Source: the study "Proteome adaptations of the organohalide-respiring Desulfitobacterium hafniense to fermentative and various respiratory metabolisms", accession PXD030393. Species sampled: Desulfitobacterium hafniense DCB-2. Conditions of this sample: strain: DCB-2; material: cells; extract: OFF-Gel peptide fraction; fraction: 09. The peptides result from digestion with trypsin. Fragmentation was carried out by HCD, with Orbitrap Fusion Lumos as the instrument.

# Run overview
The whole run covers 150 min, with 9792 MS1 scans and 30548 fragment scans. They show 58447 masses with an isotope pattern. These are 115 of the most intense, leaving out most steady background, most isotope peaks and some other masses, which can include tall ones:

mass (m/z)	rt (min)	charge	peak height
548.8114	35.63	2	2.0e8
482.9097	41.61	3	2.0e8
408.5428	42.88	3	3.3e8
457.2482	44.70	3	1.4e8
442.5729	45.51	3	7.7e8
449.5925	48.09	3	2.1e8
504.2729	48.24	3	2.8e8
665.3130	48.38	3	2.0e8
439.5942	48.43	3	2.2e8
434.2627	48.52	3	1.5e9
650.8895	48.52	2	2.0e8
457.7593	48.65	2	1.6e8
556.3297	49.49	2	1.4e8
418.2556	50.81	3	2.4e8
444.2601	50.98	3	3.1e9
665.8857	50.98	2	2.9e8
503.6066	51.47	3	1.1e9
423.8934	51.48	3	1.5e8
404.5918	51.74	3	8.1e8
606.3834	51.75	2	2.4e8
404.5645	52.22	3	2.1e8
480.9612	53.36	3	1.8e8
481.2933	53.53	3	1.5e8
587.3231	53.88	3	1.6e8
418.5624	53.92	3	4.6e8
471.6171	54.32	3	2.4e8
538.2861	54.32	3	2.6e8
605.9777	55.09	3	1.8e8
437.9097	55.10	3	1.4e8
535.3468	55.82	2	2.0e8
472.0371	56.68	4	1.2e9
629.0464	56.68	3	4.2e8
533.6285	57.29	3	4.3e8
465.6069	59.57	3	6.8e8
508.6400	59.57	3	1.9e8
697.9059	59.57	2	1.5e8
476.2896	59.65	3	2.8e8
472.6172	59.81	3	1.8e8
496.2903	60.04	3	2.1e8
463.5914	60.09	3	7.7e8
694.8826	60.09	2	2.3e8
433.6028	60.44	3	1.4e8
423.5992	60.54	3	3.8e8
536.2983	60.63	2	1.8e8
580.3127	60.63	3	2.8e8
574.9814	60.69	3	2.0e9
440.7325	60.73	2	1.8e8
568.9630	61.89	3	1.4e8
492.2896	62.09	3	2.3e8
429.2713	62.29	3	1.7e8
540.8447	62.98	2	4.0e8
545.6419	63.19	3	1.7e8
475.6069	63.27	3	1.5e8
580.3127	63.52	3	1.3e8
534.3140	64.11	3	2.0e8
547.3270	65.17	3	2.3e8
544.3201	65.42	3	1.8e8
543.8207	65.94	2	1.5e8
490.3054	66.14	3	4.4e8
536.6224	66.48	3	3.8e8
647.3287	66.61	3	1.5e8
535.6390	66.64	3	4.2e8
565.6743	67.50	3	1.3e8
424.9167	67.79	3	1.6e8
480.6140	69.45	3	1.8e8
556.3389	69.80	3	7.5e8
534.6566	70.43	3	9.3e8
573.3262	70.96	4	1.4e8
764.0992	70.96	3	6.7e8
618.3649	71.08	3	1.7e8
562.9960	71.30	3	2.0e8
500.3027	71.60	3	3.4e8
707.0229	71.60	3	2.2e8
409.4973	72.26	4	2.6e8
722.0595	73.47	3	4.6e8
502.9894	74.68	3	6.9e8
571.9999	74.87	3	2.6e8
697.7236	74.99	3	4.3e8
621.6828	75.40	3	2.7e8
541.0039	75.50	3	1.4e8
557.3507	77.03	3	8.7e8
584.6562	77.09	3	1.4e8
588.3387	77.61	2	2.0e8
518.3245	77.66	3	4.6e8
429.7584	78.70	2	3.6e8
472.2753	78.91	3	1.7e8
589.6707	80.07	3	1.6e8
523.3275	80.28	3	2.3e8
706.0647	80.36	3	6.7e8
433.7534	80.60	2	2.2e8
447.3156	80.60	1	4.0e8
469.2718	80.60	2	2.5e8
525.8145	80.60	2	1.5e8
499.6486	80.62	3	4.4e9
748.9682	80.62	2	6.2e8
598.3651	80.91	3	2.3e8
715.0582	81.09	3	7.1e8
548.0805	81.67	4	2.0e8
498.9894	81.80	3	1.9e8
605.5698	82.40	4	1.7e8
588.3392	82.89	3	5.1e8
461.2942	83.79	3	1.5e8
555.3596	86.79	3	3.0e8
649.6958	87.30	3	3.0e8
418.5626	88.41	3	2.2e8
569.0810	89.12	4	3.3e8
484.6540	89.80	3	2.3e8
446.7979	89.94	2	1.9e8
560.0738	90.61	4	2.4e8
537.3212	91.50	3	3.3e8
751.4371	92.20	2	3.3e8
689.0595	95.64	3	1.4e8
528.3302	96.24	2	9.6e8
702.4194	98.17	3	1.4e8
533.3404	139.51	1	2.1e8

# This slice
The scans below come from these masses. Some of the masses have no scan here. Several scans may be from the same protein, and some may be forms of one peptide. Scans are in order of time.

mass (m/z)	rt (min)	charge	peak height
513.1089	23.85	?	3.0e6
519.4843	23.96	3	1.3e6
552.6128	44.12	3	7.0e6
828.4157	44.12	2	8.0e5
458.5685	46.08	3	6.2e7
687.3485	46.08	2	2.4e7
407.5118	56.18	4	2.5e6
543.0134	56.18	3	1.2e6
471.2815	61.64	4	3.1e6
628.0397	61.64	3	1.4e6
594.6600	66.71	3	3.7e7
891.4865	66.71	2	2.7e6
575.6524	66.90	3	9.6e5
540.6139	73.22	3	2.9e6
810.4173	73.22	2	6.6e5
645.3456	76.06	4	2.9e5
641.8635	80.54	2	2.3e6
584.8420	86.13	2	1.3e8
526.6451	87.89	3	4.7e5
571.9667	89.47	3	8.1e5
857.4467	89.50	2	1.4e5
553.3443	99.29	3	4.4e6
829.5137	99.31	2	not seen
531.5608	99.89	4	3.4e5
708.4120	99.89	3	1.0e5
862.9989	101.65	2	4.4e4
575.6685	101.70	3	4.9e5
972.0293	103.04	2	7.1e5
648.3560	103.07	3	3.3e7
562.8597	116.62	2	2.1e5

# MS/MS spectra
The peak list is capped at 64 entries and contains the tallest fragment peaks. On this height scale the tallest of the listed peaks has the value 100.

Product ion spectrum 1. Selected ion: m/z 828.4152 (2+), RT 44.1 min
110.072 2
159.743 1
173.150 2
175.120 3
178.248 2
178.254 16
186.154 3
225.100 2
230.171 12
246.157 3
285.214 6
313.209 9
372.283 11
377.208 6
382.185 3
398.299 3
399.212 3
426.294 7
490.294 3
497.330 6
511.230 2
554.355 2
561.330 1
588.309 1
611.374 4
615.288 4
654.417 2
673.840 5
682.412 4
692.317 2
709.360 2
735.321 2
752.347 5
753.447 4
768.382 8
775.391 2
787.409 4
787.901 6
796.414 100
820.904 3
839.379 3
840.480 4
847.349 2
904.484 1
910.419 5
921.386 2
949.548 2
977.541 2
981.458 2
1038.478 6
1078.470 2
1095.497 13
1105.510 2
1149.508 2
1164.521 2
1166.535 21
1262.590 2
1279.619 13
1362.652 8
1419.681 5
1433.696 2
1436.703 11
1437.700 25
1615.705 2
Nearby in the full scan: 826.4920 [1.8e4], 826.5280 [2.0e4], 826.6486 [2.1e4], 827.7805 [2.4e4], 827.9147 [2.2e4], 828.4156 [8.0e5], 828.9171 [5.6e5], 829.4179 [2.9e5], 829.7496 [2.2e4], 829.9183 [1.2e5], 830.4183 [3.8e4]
Best candidate: (+229.16)-M(+15.99)IAGGAASHSEH(+15.99)AR
ID confidence: 0.90
Peaks accounted for:
110.072: imm(H)
175.120: y1
230.171: whole tag
246.157: y2
377.208: b1
382.185: y3-NH3
399.212: y3
426.294: b2-CH4SO
490.294: b2
497.330: b3-CH4SO
511.230: y4-NH3
554.355: b4-CH4SO
561.330: b3
611.374: b5-CH4SO
615.288: y5
682.412: b6-CH4SO
735.321: y6-NH3
752.347: y6
753.447: b7-CH4SO
796.414: parent-CH4SO 2+
839.379: y7
840.480: b8-CH4SO
904.484: b8
910.419: y8
977.541: b9-CH4SO
981.458: y9
1038.478: y10
1078.470: y11-NH3
1095.497: y11
1149.508: y12-NH3
1166.535: y12
1262.590: y13-NH3
1279.619: y13

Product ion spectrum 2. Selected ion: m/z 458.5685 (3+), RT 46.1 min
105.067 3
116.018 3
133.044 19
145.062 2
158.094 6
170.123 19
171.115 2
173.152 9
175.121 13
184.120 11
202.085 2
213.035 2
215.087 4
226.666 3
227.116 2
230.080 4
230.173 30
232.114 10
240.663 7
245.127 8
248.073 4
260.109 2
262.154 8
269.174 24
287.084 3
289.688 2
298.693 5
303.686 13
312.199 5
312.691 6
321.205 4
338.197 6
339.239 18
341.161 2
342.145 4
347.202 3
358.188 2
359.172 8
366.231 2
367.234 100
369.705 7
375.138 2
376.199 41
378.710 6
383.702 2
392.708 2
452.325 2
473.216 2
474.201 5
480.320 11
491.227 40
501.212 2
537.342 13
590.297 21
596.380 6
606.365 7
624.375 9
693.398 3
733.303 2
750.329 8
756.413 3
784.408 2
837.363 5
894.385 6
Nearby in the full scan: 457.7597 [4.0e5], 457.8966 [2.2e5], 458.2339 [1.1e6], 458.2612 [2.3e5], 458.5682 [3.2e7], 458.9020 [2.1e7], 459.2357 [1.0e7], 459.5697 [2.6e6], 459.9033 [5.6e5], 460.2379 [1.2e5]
Best candidate: (+229.16)-HLGSC(+57.02)VDNSR
ID confidence: 0.99
Peaks accounted for:
133.044: imm(C(cam))
145.062: int. GS
158.094: y1-NH3
171.115: int. LG
175.121: y1
184.120: b1 2+
202.085: int. NS
230.080: int. DN
230.173: whole tag
232.114: int. C(+57.02)V-CO
240.663: b2 2+
245.127: y2-NH3
248.073: int. SC(+57.02)
260.109: int. C(+57.02)V
262.154: y2
269.174: b3 2+
303.686: b4-H2O 2+
312.691: b4 2+
339.239: a1
358.188: y3-H2O
359.172: y3-NH3
367.234: b1
375.138: int. C(+57.02)VD
376.199: y3
383.702: b5-H2O 2+
392.708: b5 2+
452.325: a2
473.216: y4-H2O
474.201: y4-NH3
480.320: b2
491.227: y4
537.342: b3
590.297: y5
596.380: a4
606.365: b4-H2O
624.375: b4
733.303: y6-NH3
750.329: y6
756.413: a5
784.408: b5
837.363: y7
894.385: y8

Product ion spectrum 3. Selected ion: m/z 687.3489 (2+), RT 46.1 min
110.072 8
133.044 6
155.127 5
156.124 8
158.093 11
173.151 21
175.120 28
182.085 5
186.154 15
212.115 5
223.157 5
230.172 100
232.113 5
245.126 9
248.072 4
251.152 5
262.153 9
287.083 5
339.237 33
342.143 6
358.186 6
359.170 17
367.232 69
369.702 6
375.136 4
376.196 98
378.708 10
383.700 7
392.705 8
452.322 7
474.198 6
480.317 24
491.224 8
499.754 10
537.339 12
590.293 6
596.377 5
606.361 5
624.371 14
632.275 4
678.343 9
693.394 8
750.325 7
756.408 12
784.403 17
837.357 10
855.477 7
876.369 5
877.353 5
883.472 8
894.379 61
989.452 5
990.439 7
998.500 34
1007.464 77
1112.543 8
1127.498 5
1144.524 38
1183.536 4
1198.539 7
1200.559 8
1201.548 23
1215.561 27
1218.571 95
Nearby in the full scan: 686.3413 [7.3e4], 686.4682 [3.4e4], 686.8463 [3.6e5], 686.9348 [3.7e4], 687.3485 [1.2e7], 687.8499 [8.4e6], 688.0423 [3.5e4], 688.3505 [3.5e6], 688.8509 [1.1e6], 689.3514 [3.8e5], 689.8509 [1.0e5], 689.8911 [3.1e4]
Same neutral mass as scan 2, at another charge and at about the same time. Shared peaks include that scan's y1, y2, y3, y4, y5, y6, y7 and y8.
Best candidate: (+229.16)-HLGSC(+57.02)VDNSR
ID confidence: 0.99
Peaks accounted for:
110.072: imm(H)
133.044: imm(C(cam))
158.093: y1-NH3
175.120: y1
230.172: whole tag
245.126: y2-NH3
248.072: int. SC(+57.02)
262.153: y2
339.237: a1
358.186: y3-H2O
359.170: y3-NH3
367.232: b1
375.136: int. C(+57.02)VD
376.196: y3
383.700: b5-H2O 2+
392.705: b5 2+
452.322: a2
474.198: y4-NH3
480.317: b2
491.224: y4
499.754: b7 2+
537.339: b3
590.293: y5
596.377: a4
606.361: b4-H2O
624.371: b4
678.343: parent-H2O 2+
750.325: y6
756.408: a5
784.403: b5
837.357: y7
855.477: a6
876.369: y8-H2O
877.353: y8-NH3
883.472: b6
894.379: y8
989.452: y9-H2O
990.439: y9-NH3
998.500: b7
1007.464: y9
1112.543: b8

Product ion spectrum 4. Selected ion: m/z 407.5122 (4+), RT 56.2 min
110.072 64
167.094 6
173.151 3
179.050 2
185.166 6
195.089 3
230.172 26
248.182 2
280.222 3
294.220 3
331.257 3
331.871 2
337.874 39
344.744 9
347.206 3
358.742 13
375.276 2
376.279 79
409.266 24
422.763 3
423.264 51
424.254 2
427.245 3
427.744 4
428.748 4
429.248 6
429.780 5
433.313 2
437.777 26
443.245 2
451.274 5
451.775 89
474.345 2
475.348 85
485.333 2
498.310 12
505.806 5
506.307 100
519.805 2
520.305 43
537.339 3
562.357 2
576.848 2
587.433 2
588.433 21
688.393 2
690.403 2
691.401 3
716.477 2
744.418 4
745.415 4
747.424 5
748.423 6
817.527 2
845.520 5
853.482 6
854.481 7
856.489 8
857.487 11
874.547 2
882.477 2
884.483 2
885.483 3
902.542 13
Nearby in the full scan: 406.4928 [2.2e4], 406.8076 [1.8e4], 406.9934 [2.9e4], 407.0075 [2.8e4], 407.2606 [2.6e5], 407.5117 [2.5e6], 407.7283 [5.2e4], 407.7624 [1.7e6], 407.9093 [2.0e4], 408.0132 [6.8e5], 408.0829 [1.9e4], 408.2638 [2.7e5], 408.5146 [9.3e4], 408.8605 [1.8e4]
Best candidate: (+229.16)-K(+229.16)EEGHLVK(+229.16)
ID confidence: 0.99
Peaks accounted for:
110.072: imm(H)
167.094: int. GH-CO
195.089: int. GH
230.172: whole tag
294.220: b1 2+
347.206: b5 3+
358.742: b2 2+
376.279: y1
423.264: b3 2+
451.775: b4 2+
475.348: y2
520.305: b5 2+
576.848: b6 2+
587.433: b1
588.433: y3
716.477: b2
817.527: a3
845.520: b3
874.547: a4
902.542: b4

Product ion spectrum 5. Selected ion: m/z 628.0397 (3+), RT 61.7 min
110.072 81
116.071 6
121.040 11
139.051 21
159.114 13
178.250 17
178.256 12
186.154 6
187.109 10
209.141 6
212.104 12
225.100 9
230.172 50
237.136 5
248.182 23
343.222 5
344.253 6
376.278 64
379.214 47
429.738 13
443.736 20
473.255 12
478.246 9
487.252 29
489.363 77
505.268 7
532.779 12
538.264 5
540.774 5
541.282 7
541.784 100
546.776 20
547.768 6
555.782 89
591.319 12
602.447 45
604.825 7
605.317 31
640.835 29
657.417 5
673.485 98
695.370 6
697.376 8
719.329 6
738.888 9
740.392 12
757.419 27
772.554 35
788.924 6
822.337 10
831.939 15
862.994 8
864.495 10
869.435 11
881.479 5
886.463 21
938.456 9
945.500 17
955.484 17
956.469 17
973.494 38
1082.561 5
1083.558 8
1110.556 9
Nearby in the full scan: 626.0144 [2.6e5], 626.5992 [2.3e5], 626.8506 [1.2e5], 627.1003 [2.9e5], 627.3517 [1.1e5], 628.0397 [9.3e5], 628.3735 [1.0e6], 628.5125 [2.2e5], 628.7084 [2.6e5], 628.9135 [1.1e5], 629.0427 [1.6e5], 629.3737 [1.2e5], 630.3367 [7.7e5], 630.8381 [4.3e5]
Best candidate: (+229.16)-RQQDESHVAILK(+229.16)
ID confidence: 0.99
Peaks accounted for:
110.072: imm(H)
209.141: int. HV-CO
225.100: int. SH
230.172: whole tag
237.136: int. HV
376.278: y1
379.214: b4 2+
443.736: b5 2+
478.246: b6-H2O 2+
487.252: b6 2+
489.363: y2
546.776: b7-H2O 2+
555.782: b7 2+
602.447: y3
605.317: b8 2+
640.835: b9 2+
673.485: y4
697.376: b10 2+
740.392: b4-NH3
757.419: b4
772.554: y5
869.435: b5-NH3
886.463: b5
945.500: a6
955.484: b6-H2O
956.469: b6-NH3
973.494: b6
1082.561: a7
1110.556: b7

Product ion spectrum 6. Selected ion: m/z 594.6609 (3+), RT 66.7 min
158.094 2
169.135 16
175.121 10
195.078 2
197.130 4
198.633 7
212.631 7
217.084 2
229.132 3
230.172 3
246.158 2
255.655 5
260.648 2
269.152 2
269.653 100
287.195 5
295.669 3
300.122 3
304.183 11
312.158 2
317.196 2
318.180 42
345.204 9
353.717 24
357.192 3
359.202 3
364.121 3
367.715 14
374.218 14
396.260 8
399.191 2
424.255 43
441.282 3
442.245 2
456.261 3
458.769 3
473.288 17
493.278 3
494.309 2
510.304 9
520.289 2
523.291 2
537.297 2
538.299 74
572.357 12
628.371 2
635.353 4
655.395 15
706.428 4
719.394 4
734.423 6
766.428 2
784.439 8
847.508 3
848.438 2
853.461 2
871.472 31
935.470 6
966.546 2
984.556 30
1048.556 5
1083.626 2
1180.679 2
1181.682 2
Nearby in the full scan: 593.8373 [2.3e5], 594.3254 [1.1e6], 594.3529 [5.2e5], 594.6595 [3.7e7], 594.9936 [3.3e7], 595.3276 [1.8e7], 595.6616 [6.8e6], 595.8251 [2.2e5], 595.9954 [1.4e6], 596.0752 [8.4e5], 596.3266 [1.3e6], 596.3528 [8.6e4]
Best candidate: (+229.16)-GHNPVLSEM(+15.99)VVGAAR
ID confidence: 0.99
Peaks accounted for:
158.094: y1-NH3
169.135: int. PV-CO
175.121: y1
197.130: int. PV
212.631: b2 2+
217.084: int. SE
229.132: y2-NH3
230.172: whole tag
246.158: y2
260.648: b3-H2O 2+
269.653: b3 2+
287.195: b1
317.196: y3
318.180: b4 2+
357.192: y4-NH3
359.202: b5-NH3 2+
364.121: int. SEM(+15.99)
367.715: b5 2+
374.218: y4
396.260: a2
424.255: b2
456.261: y5-NH3
458.769: b7-H2O 2+
473.288: y5
510.304: a3
520.289: b3-H2O
523.291: b8-H2O 2+
538.299: b3
572.357: y6
635.353: b4
655.395: y7-CH4SO
706.428: a5
719.394: y7
734.423: b5
784.439: y8-CH4SO
847.508: b6
848.438: y8
871.472: y9-CH4SO
935.470: y9
984.556: y10-CH4SO
1048.556: y10
1083.626: y11-CH4SO
1180.679: y12-CH4SO
1181.682: y12-CH4SO 13C

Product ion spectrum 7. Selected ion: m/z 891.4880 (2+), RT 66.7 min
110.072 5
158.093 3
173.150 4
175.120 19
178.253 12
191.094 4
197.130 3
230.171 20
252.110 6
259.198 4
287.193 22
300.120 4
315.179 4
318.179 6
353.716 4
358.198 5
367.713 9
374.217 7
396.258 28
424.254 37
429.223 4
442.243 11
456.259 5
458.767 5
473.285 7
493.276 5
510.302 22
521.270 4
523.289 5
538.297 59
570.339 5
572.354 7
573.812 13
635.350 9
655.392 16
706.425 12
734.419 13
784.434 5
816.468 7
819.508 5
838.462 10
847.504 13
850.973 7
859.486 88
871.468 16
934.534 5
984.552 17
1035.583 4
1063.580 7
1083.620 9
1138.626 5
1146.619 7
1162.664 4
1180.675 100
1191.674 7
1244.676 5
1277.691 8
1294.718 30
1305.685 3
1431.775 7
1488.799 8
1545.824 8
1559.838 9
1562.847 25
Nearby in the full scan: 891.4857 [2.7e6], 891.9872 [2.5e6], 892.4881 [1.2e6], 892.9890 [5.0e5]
The same neutral mass as scan 6, in a different charge state and at about the same time. Shared peaks include that scan's b3, b4, b5, b6, y1, y4, y5 and y6.
Best candidate: (+229.16)-GHNPVLSEM(+15.99)VVGAAR
ID confidence: 0.99
Peaks accounted for:
110.072: imm(H)
158.093: y1-NH3
175.120: y1
230.171: whole tag
259.198: a1
287.193: b1
374.217: y4
396.258: a2
424.254: b2
456.259: y5-NH3
458.767: b7-H2O 2+
473.285: y5
510.302: a3
521.270: b3-NH3
523.289: b8-H2O 2+
538.297: b3
572.354: y6
635.350: b4
655.392: y7-CH4SO
706.425: a5
734.419: b5
784.434: y8-CH4SO
819.508: a6
847.504: b6
859.486: parent-CH4SO 2+
871.468: y9-CH4SO
934.534: b7
984.552: y10-CH4SO
1035.583: a8
1063.580: b8
1083.620: y11-CH4SO
1146.619: b9-CH4SO
1180.675: y12-CH4SO
1244.676: y12
1294.718: y13-CH4SO
1431.775: y14-CH4SO

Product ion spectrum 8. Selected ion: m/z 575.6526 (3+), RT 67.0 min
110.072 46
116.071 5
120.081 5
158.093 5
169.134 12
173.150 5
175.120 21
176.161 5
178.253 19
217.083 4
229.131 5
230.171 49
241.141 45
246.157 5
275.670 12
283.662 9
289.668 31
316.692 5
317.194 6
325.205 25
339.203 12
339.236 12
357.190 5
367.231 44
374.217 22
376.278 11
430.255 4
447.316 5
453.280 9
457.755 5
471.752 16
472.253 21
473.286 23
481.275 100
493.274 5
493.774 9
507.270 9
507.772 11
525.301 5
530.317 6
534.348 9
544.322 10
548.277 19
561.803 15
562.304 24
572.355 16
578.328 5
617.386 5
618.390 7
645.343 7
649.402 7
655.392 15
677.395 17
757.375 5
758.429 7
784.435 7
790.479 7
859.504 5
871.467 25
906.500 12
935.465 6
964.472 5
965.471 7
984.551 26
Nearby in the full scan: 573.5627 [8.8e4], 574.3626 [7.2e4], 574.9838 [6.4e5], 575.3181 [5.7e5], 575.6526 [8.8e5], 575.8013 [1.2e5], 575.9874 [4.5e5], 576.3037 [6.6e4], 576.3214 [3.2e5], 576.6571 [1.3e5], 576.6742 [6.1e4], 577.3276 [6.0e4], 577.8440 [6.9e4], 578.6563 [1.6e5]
Against scan 6, this peptide measures about 57.02 Da lighter. Recurring here: scan 6's y1, y2, y3, y4, y5, y6 and y9. Moved by the same mass, divided by the ion's charge: that scan's b2 to 367.231 (b1 here), b3 to 481.275 (b2 here), b3 2+ to 241.141 (b2 2+ here), b4 to 578.328 (b3 here), b4 2+ to 289.668 (b3 2+ here).
Best candidate: (+229.16)-HNPVLSEM(+15.99)VVGAAR
ID confidence: 0.99
Peaks accounted for:
110.072: imm(H)
158.093: y1-NH3
175.120: y1
217.083: int. SE
229.131: y2-NH3
230.171: whole tag
241.141: b2 2+
246.157: y2
289.668: b3 2+
317.194: y3
339.203: b4 2+
339.236: a1
357.190: y4-NH3
367.231: b1
374.217: y4
430.255: b6-H2O 2+
453.280: a2
473.286: y5
481.275: b2
572.355: y6
578.328: b3
649.402: a4
655.392: y7-CH4SO
677.395: b4
784.435: y8-CH4SO
790.479: b5
859.504: b6-H2O
871.467: y9-CH4SO
935.465: y9
984.551: y10-CH4SO

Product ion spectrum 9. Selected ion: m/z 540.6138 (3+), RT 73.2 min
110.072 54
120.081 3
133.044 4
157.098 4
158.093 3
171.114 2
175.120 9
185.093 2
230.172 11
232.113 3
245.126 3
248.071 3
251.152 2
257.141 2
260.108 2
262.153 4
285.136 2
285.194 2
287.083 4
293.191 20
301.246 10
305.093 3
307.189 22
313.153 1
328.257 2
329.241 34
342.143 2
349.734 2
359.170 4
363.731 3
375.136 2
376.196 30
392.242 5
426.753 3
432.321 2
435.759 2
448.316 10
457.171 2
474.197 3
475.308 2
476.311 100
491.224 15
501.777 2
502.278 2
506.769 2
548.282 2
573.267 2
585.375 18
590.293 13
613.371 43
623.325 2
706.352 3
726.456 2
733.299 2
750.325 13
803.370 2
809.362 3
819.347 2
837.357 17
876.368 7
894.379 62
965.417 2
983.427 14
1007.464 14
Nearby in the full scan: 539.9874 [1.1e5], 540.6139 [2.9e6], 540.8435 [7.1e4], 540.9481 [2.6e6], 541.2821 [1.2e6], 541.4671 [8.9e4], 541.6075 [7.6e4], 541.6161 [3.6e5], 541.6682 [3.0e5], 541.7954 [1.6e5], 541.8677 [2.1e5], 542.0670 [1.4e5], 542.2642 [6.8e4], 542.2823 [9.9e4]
Against scan 2, this peptide measures about 246.14 Da heavier. Recurring here: that scan's y1, y2, y3, y4, y5, y6, y7 and y8. Shifted by that mass, divided by the ion's charge: scan 2's b1 to 613.371 (b3 here), b1 2+ to 307.189 (b3 2+ here), b2 to 726.456 (b4 here), b2 2+ to 363.731 (b4 2+ here), b3 2+ to 392.242 (b5 2+ here).
Best candidate: (+229.16)-VFHLGSC(+57.02)VDNSR
ID confidence: 0.99
Peaks accounted for:
110.072: imm(H)
120.081: imm(F)
133.044: imm(C(cam))
158.093: y1-NH3
171.114: int. LG
175.120: y1
230.172: whole tag
232.113: int. C(+57.02)V-CO
245.126: y2-NH3
248.071: int. SC(+57.02)
251.152: int. HL
257.141: int. FH-CO
260.108: int. C(+57.02)V
262.153: y2
285.136: int. FH
287.083: int. GSC(+57.02)-H2O
301.246: a1
305.093: int. GSC(+57.02)
307.189: b3 2+
329.241: b1
359.170: y3-NH3
363.731: b4 2+
375.136: int. C(+57.02)VD
376.196: y3
392.242: b5 2+
426.753: b6-H2O 2+
435.759: b6 2+
448.316: a2
474.197: y4-NH3
476.311: b2
491.224: y4
506.769: b7-H2O 2+
573.267: y5-NH3
585.375: a3
590.293: y5
613.371: b3
726.456: b4
733.299: y6-NH3
750.325: y6
819.347: y7-H2O
837.357: y7
876.368: y8-H2O
894.379: y8
1007.464: y9

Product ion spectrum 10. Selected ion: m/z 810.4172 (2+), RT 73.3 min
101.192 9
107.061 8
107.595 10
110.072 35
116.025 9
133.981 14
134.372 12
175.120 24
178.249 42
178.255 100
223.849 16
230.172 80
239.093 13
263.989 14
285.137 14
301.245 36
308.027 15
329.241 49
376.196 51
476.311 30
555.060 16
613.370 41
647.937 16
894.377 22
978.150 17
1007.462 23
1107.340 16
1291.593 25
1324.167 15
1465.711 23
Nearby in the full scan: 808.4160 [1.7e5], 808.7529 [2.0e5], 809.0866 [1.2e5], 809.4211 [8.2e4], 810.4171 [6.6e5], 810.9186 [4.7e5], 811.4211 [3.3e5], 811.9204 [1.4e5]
The same neutral mass as scan 9, in a different charge state and at about the same time. Recurring here: scan 9's b1, b2, b3, y1, y3, y8 and y9.
Best candidate: (+229.16)-VFHLGSC(+57.02)VDNSR
ID confidence: 0.99
Peaks accounted for:
110.072: imm(H)
175.120: y1
230.172: whole tag
285.137: int. FH
301.245: a1
329.241: b1
376.196: y3
476.311: b2
613.370: b3
894.377: y8
1007.462: y9
1291.593: y11

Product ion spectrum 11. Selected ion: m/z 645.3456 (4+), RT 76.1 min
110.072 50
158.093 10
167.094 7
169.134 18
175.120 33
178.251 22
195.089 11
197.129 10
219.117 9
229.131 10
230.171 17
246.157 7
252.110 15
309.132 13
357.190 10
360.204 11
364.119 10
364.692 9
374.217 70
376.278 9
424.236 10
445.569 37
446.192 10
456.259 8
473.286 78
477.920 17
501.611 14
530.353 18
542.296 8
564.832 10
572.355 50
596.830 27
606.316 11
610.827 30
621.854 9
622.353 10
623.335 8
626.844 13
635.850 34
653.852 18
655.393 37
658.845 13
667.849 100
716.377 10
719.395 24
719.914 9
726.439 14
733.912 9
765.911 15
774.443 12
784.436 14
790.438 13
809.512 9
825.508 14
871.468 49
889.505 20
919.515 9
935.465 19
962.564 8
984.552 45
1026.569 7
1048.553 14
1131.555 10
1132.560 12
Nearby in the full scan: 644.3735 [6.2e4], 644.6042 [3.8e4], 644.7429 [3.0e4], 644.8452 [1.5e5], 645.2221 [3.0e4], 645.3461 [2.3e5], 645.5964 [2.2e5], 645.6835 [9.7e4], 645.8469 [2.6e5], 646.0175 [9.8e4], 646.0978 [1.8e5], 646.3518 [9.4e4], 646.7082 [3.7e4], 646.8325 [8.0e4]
Against scan 7, this peptide measures about 796.39 Da heavier. Recurring here: that scan's y1, y4, y5 and y6.
Best candidate: (+229.16)-M(+31.99)VNIAVHGHNPVLSEM(+15.99)VVGAAR
ID confidence: 0.90
Peaks accounted for:
110.072: imm(H)
158.093: y1-NH3
167.094: int. HG-CO
169.134: int. PV-CO
175.120: y1
195.089: int. HG
197.129: int. PV
229.131: y2-NH3
230.171: whole tag
246.157: y2
252.110: int. HN
309.132: int. GHN
357.190: y4-NH3
364.119: int. SEM(+15.99)
374.217: y4
445.569: b10 3+
446.192: int. HGHN
456.259: y5-NH3
473.286: y5
477.920: b11 3+
542.296: b8 2+
572.355: y6
606.316: b3
610.827: b9 2+
655.393: y7-CH4SO
658.845: b10-H2O 2+
667.849: b10 2+
716.377: b11 2+
719.395: b4
765.911: b12 2+
784.436: y8-CH4SO
790.438: b5
871.468: y9-CH4SO
889.505: b6
935.465: y9
984.552: y10-CH4SO
1026.569: b7
1048.553: y10

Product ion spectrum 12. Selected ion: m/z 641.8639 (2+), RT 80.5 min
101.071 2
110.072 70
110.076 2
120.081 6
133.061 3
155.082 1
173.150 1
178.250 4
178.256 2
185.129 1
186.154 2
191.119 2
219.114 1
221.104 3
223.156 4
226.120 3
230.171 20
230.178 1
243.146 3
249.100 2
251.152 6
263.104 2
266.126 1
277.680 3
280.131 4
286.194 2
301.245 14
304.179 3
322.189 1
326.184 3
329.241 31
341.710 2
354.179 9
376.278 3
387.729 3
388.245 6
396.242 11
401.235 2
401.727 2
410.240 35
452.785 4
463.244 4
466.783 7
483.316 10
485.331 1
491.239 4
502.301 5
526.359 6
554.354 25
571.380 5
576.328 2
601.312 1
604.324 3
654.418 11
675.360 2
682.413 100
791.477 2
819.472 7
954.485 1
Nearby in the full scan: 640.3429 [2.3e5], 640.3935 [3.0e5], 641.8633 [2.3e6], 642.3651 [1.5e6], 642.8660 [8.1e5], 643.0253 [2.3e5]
Best candidate: (+229.16)-VPGAQHLAFN
ID confidence: 0.99
Peaks accounted for:
101.071: imm(Q)
110.072: imm(H)
120.081: imm(F)
133.061: y1
155.082: int. PG
185.129: int. LA
191.119: int. AF-CO
219.114: int. AF
223.156: int. HL-CO
226.120: int. PGA
230.171: whole tag
251.152: int. HL
263.104: y2-NH3
266.126: int. QH
280.131: y2
301.245: a1
322.189: int. HLA
329.241: b1
354.179: int. PGAQ
401.235: b6-H2O 2+
401.727: b6-NH3 2+
410.240: b6 2+
466.783: b7 2+
483.316: b3
491.239: int. PGAQH
502.301: b8 2+
526.359: a4
554.354: b4
601.312: y5
604.324: int. PGAQHL
654.418: a5
682.413: b5
791.477: a6
819.472: b6
954.485: y9

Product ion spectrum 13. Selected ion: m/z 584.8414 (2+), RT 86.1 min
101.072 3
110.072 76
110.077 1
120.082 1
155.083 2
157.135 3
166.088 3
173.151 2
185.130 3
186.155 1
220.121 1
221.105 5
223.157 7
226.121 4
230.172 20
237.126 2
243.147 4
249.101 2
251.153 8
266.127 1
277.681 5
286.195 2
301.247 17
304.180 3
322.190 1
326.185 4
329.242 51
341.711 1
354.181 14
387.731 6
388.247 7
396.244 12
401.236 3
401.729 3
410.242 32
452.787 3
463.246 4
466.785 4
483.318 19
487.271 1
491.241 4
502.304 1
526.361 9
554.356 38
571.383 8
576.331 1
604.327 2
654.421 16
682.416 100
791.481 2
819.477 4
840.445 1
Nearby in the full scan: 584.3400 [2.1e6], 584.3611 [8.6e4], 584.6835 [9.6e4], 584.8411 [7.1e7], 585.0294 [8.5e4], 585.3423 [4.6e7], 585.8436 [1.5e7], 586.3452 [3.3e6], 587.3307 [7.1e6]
Against scan 12, this peptide measures about 114.04 Da lighter. Recurring here: that scan's b1, b3, b4, b5, b6, b6 2+, b7 2+ and b8 2+. Shifted by that mass: that scan's y2 to 166.088 (y1 here), y5 to 487.271 (y4 here), y9 to 840.445 (y8 here).
Best candidate: (+229.16)-VPGAQHLAF
ID confidence: 0.99
Peaks accounted for:
101.072: imm(Q)
110.072: imm(H)
120.082: imm(F)
155.083: int. PG
157.135: int. LA-CO
166.088: y1
185.130: int. LA
223.157: int. HL-CO
226.121: int. PGA
230.172: whole tag
237.126: y2
251.153: int. HL
266.127: int. QH
301.247: a1
322.190: int. HLA
329.242: b1
354.181: int. PGAQ
401.236: b6-H2O 2+
401.729: b6-NH3 2+
410.242: b6 2+
466.785: b7 2+
483.318: b3
487.271: y4
491.241: int. PGAQH
502.304: b8 2+
526.361: a4
554.356: b4
576.331: parent-NH3 2+
604.327: int. PGAQHL
654.421: a5
682.416: b5
791.481: a6
819.477: b6
840.445: y8

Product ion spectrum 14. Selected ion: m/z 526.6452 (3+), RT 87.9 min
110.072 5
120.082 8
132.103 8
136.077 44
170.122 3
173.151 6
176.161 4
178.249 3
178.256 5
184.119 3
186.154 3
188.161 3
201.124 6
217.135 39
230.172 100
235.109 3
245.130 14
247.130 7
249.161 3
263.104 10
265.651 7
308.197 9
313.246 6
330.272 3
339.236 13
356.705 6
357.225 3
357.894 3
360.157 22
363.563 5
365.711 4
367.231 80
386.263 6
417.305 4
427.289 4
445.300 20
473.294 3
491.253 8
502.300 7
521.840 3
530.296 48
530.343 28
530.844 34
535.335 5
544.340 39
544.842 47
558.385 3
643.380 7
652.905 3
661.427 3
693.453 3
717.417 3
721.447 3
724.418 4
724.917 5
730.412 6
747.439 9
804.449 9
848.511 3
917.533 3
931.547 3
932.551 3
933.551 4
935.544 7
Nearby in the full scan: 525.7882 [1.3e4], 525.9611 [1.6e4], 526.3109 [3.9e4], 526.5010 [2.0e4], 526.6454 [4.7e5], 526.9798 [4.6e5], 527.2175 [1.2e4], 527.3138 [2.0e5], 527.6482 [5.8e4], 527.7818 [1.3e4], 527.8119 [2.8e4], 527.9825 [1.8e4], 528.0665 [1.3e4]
Best candidate: (+229.16)-HYISK(+229.16)PFDL
ID confidence: 0.99
Peaks accounted for:
110.072: imm(H)
120.082: imm(F)
132.103: y1
136.077: imm(Y)
184.119: b1 2+
201.124: int. IS
217.135: int. PF-CO
230.172: whole tag
235.109: int. FD-CO
245.130: int. PF
247.130: y2
263.104: int. FD
265.651: b2 2+
339.236: a1
356.705: b4-H2O 2+
360.157: int. PFD
365.711: b4 2+
367.231: b1
417.305: int. SK(+229.16)-CO
427.289: int. SK(+229.16)-H2O
445.300: int. SK(+229.16)
491.253: y4
502.300: a2
530.296: b2
535.335: b5-H2O 2+
544.340: b5 2+
544.842: b5 2+ 13C
558.385: int. ISK(+229.16)
643.380: b3
717.417: int. K(+229.16)PFD
721.447: int. YISK(+229.16)
730.412: b4
848.511: y5
917.533: y6-H2O
935.544: y6

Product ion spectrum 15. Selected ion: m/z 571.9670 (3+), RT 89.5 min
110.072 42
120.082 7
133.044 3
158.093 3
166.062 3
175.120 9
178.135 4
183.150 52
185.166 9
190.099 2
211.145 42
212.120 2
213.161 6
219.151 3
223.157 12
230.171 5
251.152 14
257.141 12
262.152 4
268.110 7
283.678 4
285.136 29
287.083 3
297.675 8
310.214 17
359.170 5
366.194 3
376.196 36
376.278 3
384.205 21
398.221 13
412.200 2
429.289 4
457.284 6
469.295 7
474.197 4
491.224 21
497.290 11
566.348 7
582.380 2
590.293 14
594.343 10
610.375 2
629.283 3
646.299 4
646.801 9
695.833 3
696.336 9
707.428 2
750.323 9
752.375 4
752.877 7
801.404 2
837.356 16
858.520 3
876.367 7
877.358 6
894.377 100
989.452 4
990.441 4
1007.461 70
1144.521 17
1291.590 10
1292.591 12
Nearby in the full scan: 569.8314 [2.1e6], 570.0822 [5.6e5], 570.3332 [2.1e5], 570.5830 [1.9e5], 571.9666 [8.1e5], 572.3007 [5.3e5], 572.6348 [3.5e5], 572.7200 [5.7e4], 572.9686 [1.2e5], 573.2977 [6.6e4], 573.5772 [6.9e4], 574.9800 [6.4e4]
Against scan 10, this peptide measures about 94.06 Da heavier. Shared peaks include that scan's y1, y3, y8, y9 and y11. Moved by the same mass: scan 10's b3 to 707.428 (b6 here).
Best candidate: LPLVFHLGSC(+57.02)VDNSR
ID confidence: 0.99
Peaks accounted for:
110.072: imm(H)
120.082: imm(F)
133.044: imm(C(cam))
158.093: y1-NH3
175.120: y1
183.150: a2
185.166: int. LV-CO
211.145: b2
213.161: int. LV
223.157: int. HL-CO
251.152: int. HL
257.141: int. FH-CO
262.152: y2
285.136: int. FH
310.214: int. PLV
359.170: y3-NH3
376.196: y3
384.205: int. VFH
398.221: int. FHL
457.284: int. PLVF
474.197: y4-NH3
491.224: y4
497.290: int. LVFH
590.293: y5
594.343: int. PLVFH
646.299: y11 2+
695.833: y12 2+
707.428: b6
750.323: y6
752.375: y13 2+
752.877: y13 2+ 13C
837.356: y7
876.367: y8-H2O
877.358: y8-NH3
894.377: y8
989.452: y9-H2O
990.441: y9-NH3
1007.461: y9
1144.521: y10
1291.590: y11
1292.591: y11 13C

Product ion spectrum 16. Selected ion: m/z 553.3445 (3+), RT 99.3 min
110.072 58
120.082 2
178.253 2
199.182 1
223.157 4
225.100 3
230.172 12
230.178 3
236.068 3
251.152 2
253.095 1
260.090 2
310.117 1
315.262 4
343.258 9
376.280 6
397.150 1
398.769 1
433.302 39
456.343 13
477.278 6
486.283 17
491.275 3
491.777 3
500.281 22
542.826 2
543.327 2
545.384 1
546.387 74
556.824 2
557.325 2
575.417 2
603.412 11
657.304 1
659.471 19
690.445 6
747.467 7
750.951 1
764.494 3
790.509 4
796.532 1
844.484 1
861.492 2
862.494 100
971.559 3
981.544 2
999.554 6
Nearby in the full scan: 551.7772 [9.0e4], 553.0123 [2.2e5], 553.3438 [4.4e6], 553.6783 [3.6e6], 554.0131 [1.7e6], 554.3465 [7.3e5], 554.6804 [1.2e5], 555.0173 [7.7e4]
Best candidate: (+229.16)-ILFSGDHILGK(+229.16)
ID confidence: 0.99
Peaks accounted for:
110.072: imm(H)
120.082: imm(F)
223.157: int. HI-CO
225.100: int. DH-CO
230.172: whole tag
251.152: int. HI
253.095: int. DH
260.090: int. SGD
310.117: int. GDH
315.262: a1
343.258: b1
376.280: y1
397.150: int. SGDH
398.769: y5 2+
433.302: y2
456.343: b2
491.275: b7-H2O 2+
491.777: b7-H2O 2+ 13C
500.281: b7 2+
546.387: y3
556.824: b8 2+
557.325: b8 2+ 13C
575.417: a3
603.412: b3
659.471: y4
690.445: b4
747.467: b5
796.532: y5
844.484: b6-H2O
862.494: b6
971.559: a7
981.544: b7-H2O
999.554: b7

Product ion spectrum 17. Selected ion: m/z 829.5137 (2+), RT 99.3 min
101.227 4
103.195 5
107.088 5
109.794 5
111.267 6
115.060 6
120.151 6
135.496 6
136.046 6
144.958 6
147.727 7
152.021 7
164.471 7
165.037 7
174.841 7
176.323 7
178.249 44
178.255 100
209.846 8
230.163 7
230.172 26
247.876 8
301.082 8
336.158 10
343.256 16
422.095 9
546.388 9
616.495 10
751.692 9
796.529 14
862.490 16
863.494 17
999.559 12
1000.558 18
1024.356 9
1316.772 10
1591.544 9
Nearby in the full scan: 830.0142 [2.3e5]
The same neutral mass as scan 16, at another charge and at about the same time. Shared peaks include that scan's b1, b6, b7, y3 and y5.
Best candidate: (+229.16)-ILFSGDHILGK(+229.16)
ID confidence: 0.90
Peaks accounted for:
230.172: whole tag
343.256: b1
546.388: y3
796.529: y5
862.490: b6
863.494: b6 13C
999.559: b7

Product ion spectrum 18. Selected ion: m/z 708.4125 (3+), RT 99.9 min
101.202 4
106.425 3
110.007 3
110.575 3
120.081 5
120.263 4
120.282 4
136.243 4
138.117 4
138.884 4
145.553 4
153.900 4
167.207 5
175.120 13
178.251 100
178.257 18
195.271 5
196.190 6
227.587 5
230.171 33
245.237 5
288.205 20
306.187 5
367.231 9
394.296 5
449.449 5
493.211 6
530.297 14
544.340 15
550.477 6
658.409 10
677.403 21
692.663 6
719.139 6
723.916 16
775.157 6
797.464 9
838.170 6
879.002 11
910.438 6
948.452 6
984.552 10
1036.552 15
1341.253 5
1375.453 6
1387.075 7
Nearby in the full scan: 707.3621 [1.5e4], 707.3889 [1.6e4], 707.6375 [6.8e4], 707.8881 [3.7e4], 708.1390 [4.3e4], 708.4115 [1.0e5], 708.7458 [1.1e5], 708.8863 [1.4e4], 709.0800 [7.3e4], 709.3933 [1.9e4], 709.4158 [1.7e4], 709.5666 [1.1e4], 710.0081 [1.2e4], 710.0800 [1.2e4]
Against scan 14, the neutral mass is about 545.30 Da heavier. Shared peaks include that scan's b1, b2 and b5 2+. Shifted by that mass: scan 14's y1 to 677.403 (y5 here), y4 to 1036.552 (y8 here).
Best candidate: (+229.16)-HYISK(+229.16)PFDLFELR
ID confidence: 0.99
Peaks accounted for:
120.081: imm(F)
175.120: y1
230.171: whole tag
288.205: y2
367.231: b1
530.297: b2
544.340: b5 2+
677.403: y5
723.916: b8 2+
797.464: y11 2+
879.002: y12 2+
1036.552: y8

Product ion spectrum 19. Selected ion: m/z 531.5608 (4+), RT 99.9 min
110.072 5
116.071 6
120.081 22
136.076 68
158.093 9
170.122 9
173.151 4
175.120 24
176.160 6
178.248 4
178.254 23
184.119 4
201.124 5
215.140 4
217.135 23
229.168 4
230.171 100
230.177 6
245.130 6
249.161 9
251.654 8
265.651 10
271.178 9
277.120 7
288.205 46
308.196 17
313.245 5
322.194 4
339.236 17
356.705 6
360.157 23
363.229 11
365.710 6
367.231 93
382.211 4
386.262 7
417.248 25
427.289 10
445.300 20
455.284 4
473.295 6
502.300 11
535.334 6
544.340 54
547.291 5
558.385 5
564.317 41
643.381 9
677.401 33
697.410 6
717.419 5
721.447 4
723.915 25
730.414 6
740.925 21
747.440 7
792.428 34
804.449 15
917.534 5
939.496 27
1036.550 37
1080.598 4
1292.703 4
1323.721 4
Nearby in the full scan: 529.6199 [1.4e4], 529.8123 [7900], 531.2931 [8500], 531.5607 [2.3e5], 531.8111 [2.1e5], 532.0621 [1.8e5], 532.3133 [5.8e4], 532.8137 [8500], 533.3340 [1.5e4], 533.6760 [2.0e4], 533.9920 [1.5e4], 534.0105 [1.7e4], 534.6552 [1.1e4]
Same neutral mass as scan 18, at another charge and at about the same time. Shared peaks include scan 18's b1, b5 2+, b8 2+, y1, y2, y5 and y8.
Best candidate: (+229.16)-HYISK(+229.16)PFDLFELR
ID confidence: 0.99
Peaks accounted for:
110.072: imm(H)
120.081: imm(F)
136.076: imm(Y)
158.093: y1-NH3
175.120: y1
184.119: b1 2+
201.124: int. IS
217.135: int. PF-CO
230.171: whole tag
245.130: int. PF
265.651: b2 2+
271.178: y2-NH3
277.120: int. FE
288.205: y2
322.194: b3 2+
339.236: a1
356.705: b4-H2O 2+
360.157: int. PFD
363.229: b5 3+
365.710: b4 2+
367.231: b1
417.248: y3
427.289: int. SK(+229.16)-H2O
445.300: int. SK(+229.16)
502.300: a2
535.334: b5-H2O 2+
544.340: b5 2+
547.291: y4-NH3
558.385: int. ISK(+229.16)
564.317: y4
643.381: b3
677.401: y5
697.410: y9 2+
717.419: int. K(+229.16)PFD
721.447: int. YISK(+229.16)
723.915: b8 2+
730.414: b4
740.925: y10 2+
792.428: y6
939.496: y7
1036.550: y8

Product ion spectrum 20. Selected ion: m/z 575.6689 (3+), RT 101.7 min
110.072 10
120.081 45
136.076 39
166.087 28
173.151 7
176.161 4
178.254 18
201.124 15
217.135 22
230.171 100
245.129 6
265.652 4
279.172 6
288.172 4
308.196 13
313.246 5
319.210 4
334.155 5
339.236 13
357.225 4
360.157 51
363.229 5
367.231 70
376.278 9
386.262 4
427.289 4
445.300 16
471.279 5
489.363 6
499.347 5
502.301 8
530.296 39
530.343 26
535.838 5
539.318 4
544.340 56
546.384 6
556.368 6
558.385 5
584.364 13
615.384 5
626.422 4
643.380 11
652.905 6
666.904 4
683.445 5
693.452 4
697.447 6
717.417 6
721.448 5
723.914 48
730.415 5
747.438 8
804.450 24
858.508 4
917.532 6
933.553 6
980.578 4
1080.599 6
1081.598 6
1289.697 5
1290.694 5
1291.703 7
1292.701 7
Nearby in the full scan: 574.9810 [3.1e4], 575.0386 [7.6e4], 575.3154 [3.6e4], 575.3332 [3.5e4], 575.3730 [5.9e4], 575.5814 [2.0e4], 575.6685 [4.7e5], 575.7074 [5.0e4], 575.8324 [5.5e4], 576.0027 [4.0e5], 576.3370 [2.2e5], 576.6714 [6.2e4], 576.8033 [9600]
Against scan 14, the neutral mass is about 147.07 Da heavier. The peaks in common include scan 14's b1, b2, b2 2+, b3, b4 and b5 2+. Shifted by that mass: scan 14's y1 to 279.172 (y2 here).
Best candidate: (+229.16)-HYISK(+229.16)PFDLF
ID confidence: 0.99
Peaks accounted for:
110.072: imm(H)
120.081: imm(F)
136.076: imm(Y)
166.087: y1
201.124: int. IS
217.135: int. PF-CO
230.171: whole tag
245.129: int. PF
265.652: b2 2+
279.172: y2
339.236: a1
360.157: int. PFD
367.231: b1
427.289: int. SK(+229.16)-H2O
445.300: int. SK(+229.16)
502.301: a2
530.296: b2
544.340: b5 2+
558.385: int. ISK(+229.16)
615.384: a3
643.380: b3
717.417: int. K(+229.16)PFD
721.448: int. YISK(+229.16)
723.914: b8 2+
730.415: b4

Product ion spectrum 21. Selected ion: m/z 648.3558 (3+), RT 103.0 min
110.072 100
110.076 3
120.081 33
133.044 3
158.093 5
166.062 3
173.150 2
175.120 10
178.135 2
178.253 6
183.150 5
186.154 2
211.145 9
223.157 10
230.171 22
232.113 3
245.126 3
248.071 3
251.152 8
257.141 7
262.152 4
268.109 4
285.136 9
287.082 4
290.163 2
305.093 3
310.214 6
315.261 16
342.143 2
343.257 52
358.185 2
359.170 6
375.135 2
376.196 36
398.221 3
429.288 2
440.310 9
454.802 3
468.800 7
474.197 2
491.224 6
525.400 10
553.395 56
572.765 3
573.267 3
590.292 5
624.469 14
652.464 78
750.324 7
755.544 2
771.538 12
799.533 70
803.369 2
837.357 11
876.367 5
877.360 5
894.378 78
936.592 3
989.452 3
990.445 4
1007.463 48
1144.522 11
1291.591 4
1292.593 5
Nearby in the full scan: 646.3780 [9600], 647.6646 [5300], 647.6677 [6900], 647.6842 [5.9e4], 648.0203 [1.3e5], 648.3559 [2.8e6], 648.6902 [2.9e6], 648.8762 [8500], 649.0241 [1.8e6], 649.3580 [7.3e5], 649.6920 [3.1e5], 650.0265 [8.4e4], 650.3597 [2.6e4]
Relative to scan 15, this peptide measures about 229.17 Da heavier. Shared peaks include that scan's y4, y5, y6, y7, y8, y9, y10 and y11. Moved by the same mass: that scan's b2 to 440.310, b6 to 936.592.
Best candidate: (+229.16)-LPLVFHLGSC(+57.02)VDNSR
ID confidence: 0.99
Peaks accounted for:
110.072: imm(H)
120.081: imm(F)
133.044: imm(C(cam))
158.093: y1-NH3
175.120: y1
183.150: int. PL-CO
211.145: int. PL
223.157: int. HL-CO
230.171: whole tag
245.126: y2-NH3
248.071: int. SC(+57.02)
251.152: int. HL
257.141: int. FH-CO
262.152: y2
285.136: int. FH
287.082: int. GSC(+57.02)-H2O
305.093: int. GSC(+57.02)
310.214: int. PLV
315.261: a1
343.257: b1
358.185: y3-H2O
359.170: y3-NH3
375.135: int. C(+57.02)VD
376.196: y3
398.221: int. FHL
440.310: b2
468.800: b6 2+
474.197: y4-NH3
491.224: y4
525.400: a3
553.395: b3
572.765: y10 2+
573.267: y5-NH3
590.292: y5
624.469: a4
652.464: b4
750.324: y6
771.538: a5
799.533: b5
837.357: y7
876.367: y8-H2O
877.360: y8-NH3
894.378: y8
936.592: b6
989.452: y9-H2O
990.445: y9-NH3
1007.463: y9
1144.522: y10
1291.591: y11
1292.593: y11 13C

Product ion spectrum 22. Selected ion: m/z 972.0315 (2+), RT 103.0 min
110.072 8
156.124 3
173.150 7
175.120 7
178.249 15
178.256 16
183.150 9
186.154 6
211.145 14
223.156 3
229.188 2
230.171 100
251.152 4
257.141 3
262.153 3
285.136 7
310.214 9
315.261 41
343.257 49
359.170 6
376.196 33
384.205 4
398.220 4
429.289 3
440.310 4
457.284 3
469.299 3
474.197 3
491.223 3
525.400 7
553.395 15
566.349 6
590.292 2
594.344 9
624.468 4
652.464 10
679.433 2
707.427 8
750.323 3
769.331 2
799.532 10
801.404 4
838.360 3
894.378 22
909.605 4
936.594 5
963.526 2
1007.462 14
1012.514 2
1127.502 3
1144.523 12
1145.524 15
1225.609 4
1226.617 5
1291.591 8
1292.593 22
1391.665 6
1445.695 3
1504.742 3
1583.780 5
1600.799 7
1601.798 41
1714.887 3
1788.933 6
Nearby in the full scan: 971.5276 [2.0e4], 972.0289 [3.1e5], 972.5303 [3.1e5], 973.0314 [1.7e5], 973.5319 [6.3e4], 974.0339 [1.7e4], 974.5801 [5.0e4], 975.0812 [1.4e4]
The same neutral mass as scan 21, in a different charge state and at about the same time. Shared peaks include scan 21's y3, y4, y5, y6, y8, y9, y10 and y11.
Best candidate: (+229.16)-LPLVFHLGSC(+57.02)VDNSR
ID confidence: 0.99
Peaks accounted for:
110.072: imm(H)
175.120: y1
183.150: int. PL-CO
211.145: int. PL
223.156: int. HL-CO
230.171: whole tag
251.152: int. HL
257.141: int. FH-CO
262.153: y2
285.136: int. FH
310.214: int. PLV
315.261: a1
343.257: b1
359.170: y3-NH3
376.196: y3
384.205: int. VFH
398.220: int. FHL
440.310: b2
457.284: int. PLVF
474.197: y4-NH3
491.223: y4
525.400: a3
553.395: b3
590.292: y5
594.344: int. PLVFH
624.468: a4
652.464: b4
707.427: int. PLVFHL
750.323: y6
799.532: b5
894.378: y8
936.594: b6
1007.462: y9
1127.502: y10-NH3
1144.523: y10
1145.524: y10 13C
1291.591: y11
1583.780: y14-NH3
1600.799: y14

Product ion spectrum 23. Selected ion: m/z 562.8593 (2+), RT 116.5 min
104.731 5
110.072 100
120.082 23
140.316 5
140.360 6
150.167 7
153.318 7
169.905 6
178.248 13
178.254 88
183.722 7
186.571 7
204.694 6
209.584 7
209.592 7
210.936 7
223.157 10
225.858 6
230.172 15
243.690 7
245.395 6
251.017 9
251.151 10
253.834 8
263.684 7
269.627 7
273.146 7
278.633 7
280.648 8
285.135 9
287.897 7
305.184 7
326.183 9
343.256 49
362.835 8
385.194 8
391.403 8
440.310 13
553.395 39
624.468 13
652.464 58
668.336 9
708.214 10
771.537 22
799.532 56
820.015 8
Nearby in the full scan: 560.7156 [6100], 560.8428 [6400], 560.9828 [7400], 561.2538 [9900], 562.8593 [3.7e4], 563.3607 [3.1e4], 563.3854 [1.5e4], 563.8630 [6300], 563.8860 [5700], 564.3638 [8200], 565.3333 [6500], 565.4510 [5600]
Compared with scan 21, this peptide measures about 818.34 Da lighter. Shared peaks include scan 21's b1, b2, b3, b4 and b5. Shifted by that mass: scan 21's y10 to 326.183 (y3 here).
Best candidate: (+229.16)-LPLVFHLG
ID confidence: 0.90
Peaks accounted for:
110.072: imm(H)
120.082: imm(F)
223.157: int. HL-CO
230.172: whole tag
251.151: int. HL
285.135: int. FH
326.183: y3
343.256: b1
440.310: b2
553.395: b3
624.468: a4
652.464: b4
771.537: a5
799.532: b5

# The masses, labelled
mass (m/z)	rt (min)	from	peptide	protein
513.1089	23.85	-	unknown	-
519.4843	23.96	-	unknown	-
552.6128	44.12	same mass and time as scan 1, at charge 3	(+229.16)-M(+15.99)IAGGAASHSEH(+15.99)AR	Carbon monoxide dehydrogenase (B8FXA3)
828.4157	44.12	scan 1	(+229.16)-M(+15.99)IAGGAASHSEH(+15.99)AR	Carbon monoxide dehydrogenase (B8FXA3)
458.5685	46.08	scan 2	(+229.16)-HLGSC(+57.02)VDNSR	Carbon monoxide dehydrogenase (B8FXA3)
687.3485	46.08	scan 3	(+229.16)-HLGSC(+57.02)VDNSR	Carbon monoxide dehydrogenase (B8FXA3)
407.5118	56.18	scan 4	(+229.16)-K(+229.16)EEGHLVK(+229.16)	Stage 0 sporulation protein A homolog (B8FZ84)
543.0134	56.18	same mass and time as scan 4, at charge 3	(+229.16)-K(+229.16)EEGHLVK(+229.16)	Stage 0 sporulation protein A homolog (B8FZ84)
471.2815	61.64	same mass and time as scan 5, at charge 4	(+229.16)-RQQDESHVAILK(+229.16)	Carbon monoxide dehydrogenase (B8FXA3)
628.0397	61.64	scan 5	(+229.16)-RQQDESHVAILK(+229.16)	Carbon monoxide dehydrogenase (B8FXA3)
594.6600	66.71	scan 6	(+229.16)-GHNPVLSEM(+15.99)VVGAAR	Carbon monoxide dehydrogenase (B8FXA3)
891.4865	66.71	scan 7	(+229.16)-GHNPVLSEM(+15.99)VVGAAR	Carbon monoxide dehydrogenase (B8FXA3)
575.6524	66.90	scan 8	(+229.16)-HNPVLSEM(+15.99)VVGAAR	Carbon monoxide dehydrogenase (B8FXA3)
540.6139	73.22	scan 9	(+229.16)-VFHLGSC(+57.02)VDNSR	Carbon monoxide dehydrogenase (B8FXA3)
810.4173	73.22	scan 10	(+229.16)-VFHLGSC(+57.02)VDNSR	Carbon monoxide dehydrogenase (B8FXA3)
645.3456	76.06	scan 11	(+229.16)-M(+31.99)VNIAVHGHNPVLSEM(+15.99)VVGAAR	Carbon monoxide dehydrogenase (B8FXA3)
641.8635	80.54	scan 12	(+229.16)-VPGAQHLAFN	Carbon monoxide dehydrogenase (B8FXA3)
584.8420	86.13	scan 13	(+229.16)-VPGAQHLAF	Carbon monoxide dehydrogenase (B8FXA3)
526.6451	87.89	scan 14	(+229.16)-HYISK(+229.16)PFDL	Stage 0 sporulation protein A homolog (B8FZ84)
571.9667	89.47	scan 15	LPLVFHLGSC(+57.02)VDNSR	Carbon monoxide dehydrogenase (B8FXA3)
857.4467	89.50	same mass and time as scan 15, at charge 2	LPLVFHLGSC(+57.02)VDNSR	Carbon monoxide dehydrogenase (B8FXA3)
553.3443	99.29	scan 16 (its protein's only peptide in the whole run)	(+229.16)-ILFSGDHILGK(+229.16)	Beta-lactamase domain protein (B8FXU8) (rests on one peptide)
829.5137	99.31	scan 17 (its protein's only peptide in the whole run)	(+229.16)-ILFSGDHILGK(+229.16)	Beta-lactamase domain protein (B8FXU8) (rests on one peptide)
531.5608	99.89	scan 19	(+229.16)-HYISK(+229.16)PFDLFELR	Stage 0 sporulation protein A homolog (B8FZ84)
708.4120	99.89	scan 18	(+229.16)-HYISK(+229.16)PFDLFELR	Stage 0 sporulation protein A homolog (B8FZ84)
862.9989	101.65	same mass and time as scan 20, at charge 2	(+229.16)-HYISK(+229.16)PFDLF	Stage 0 sporulation protein A homolog (B8FZ84)
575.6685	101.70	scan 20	(+229.16)-HYISK(+229.16)PFDLF	Stage 0 sporulation protein A homolog (B8FZ84)
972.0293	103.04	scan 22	(+229.16)-LPLVFHLGSC(+57.02)VDNSR	Carbon monoxide dehydrogenase (B8FXA3)
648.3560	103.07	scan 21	(+229.16)-LPLVFHLGSC(+57.02)VDNSR	Carbon monoxide dehydrogenase (B8FXA3)
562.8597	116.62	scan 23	(+229.16)-LPLVFHLG	Carbon monoxide dehydrogenase (B8FXA3)

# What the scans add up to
- Scans 1, 2, 3, 5, 6, 7, 8, 9, 10, 11, 12, 13, 15, 21, 22 and 23: 11 peptides of Carbon monoxide dehydrogenase (Dhaf_2798, B8FXA3). These scans cover residues 105-118, 274-295, 379-388, 472-483 and 539-553 of its 672 residues.
- Scans 4, 14, 18, 19 and 20: 4 peptides of Stage 0 sporulation protein A homolog (Dhaf_4841, B8FZ84). These scans cover residues 22-29 and 98-110 of its 118 residues.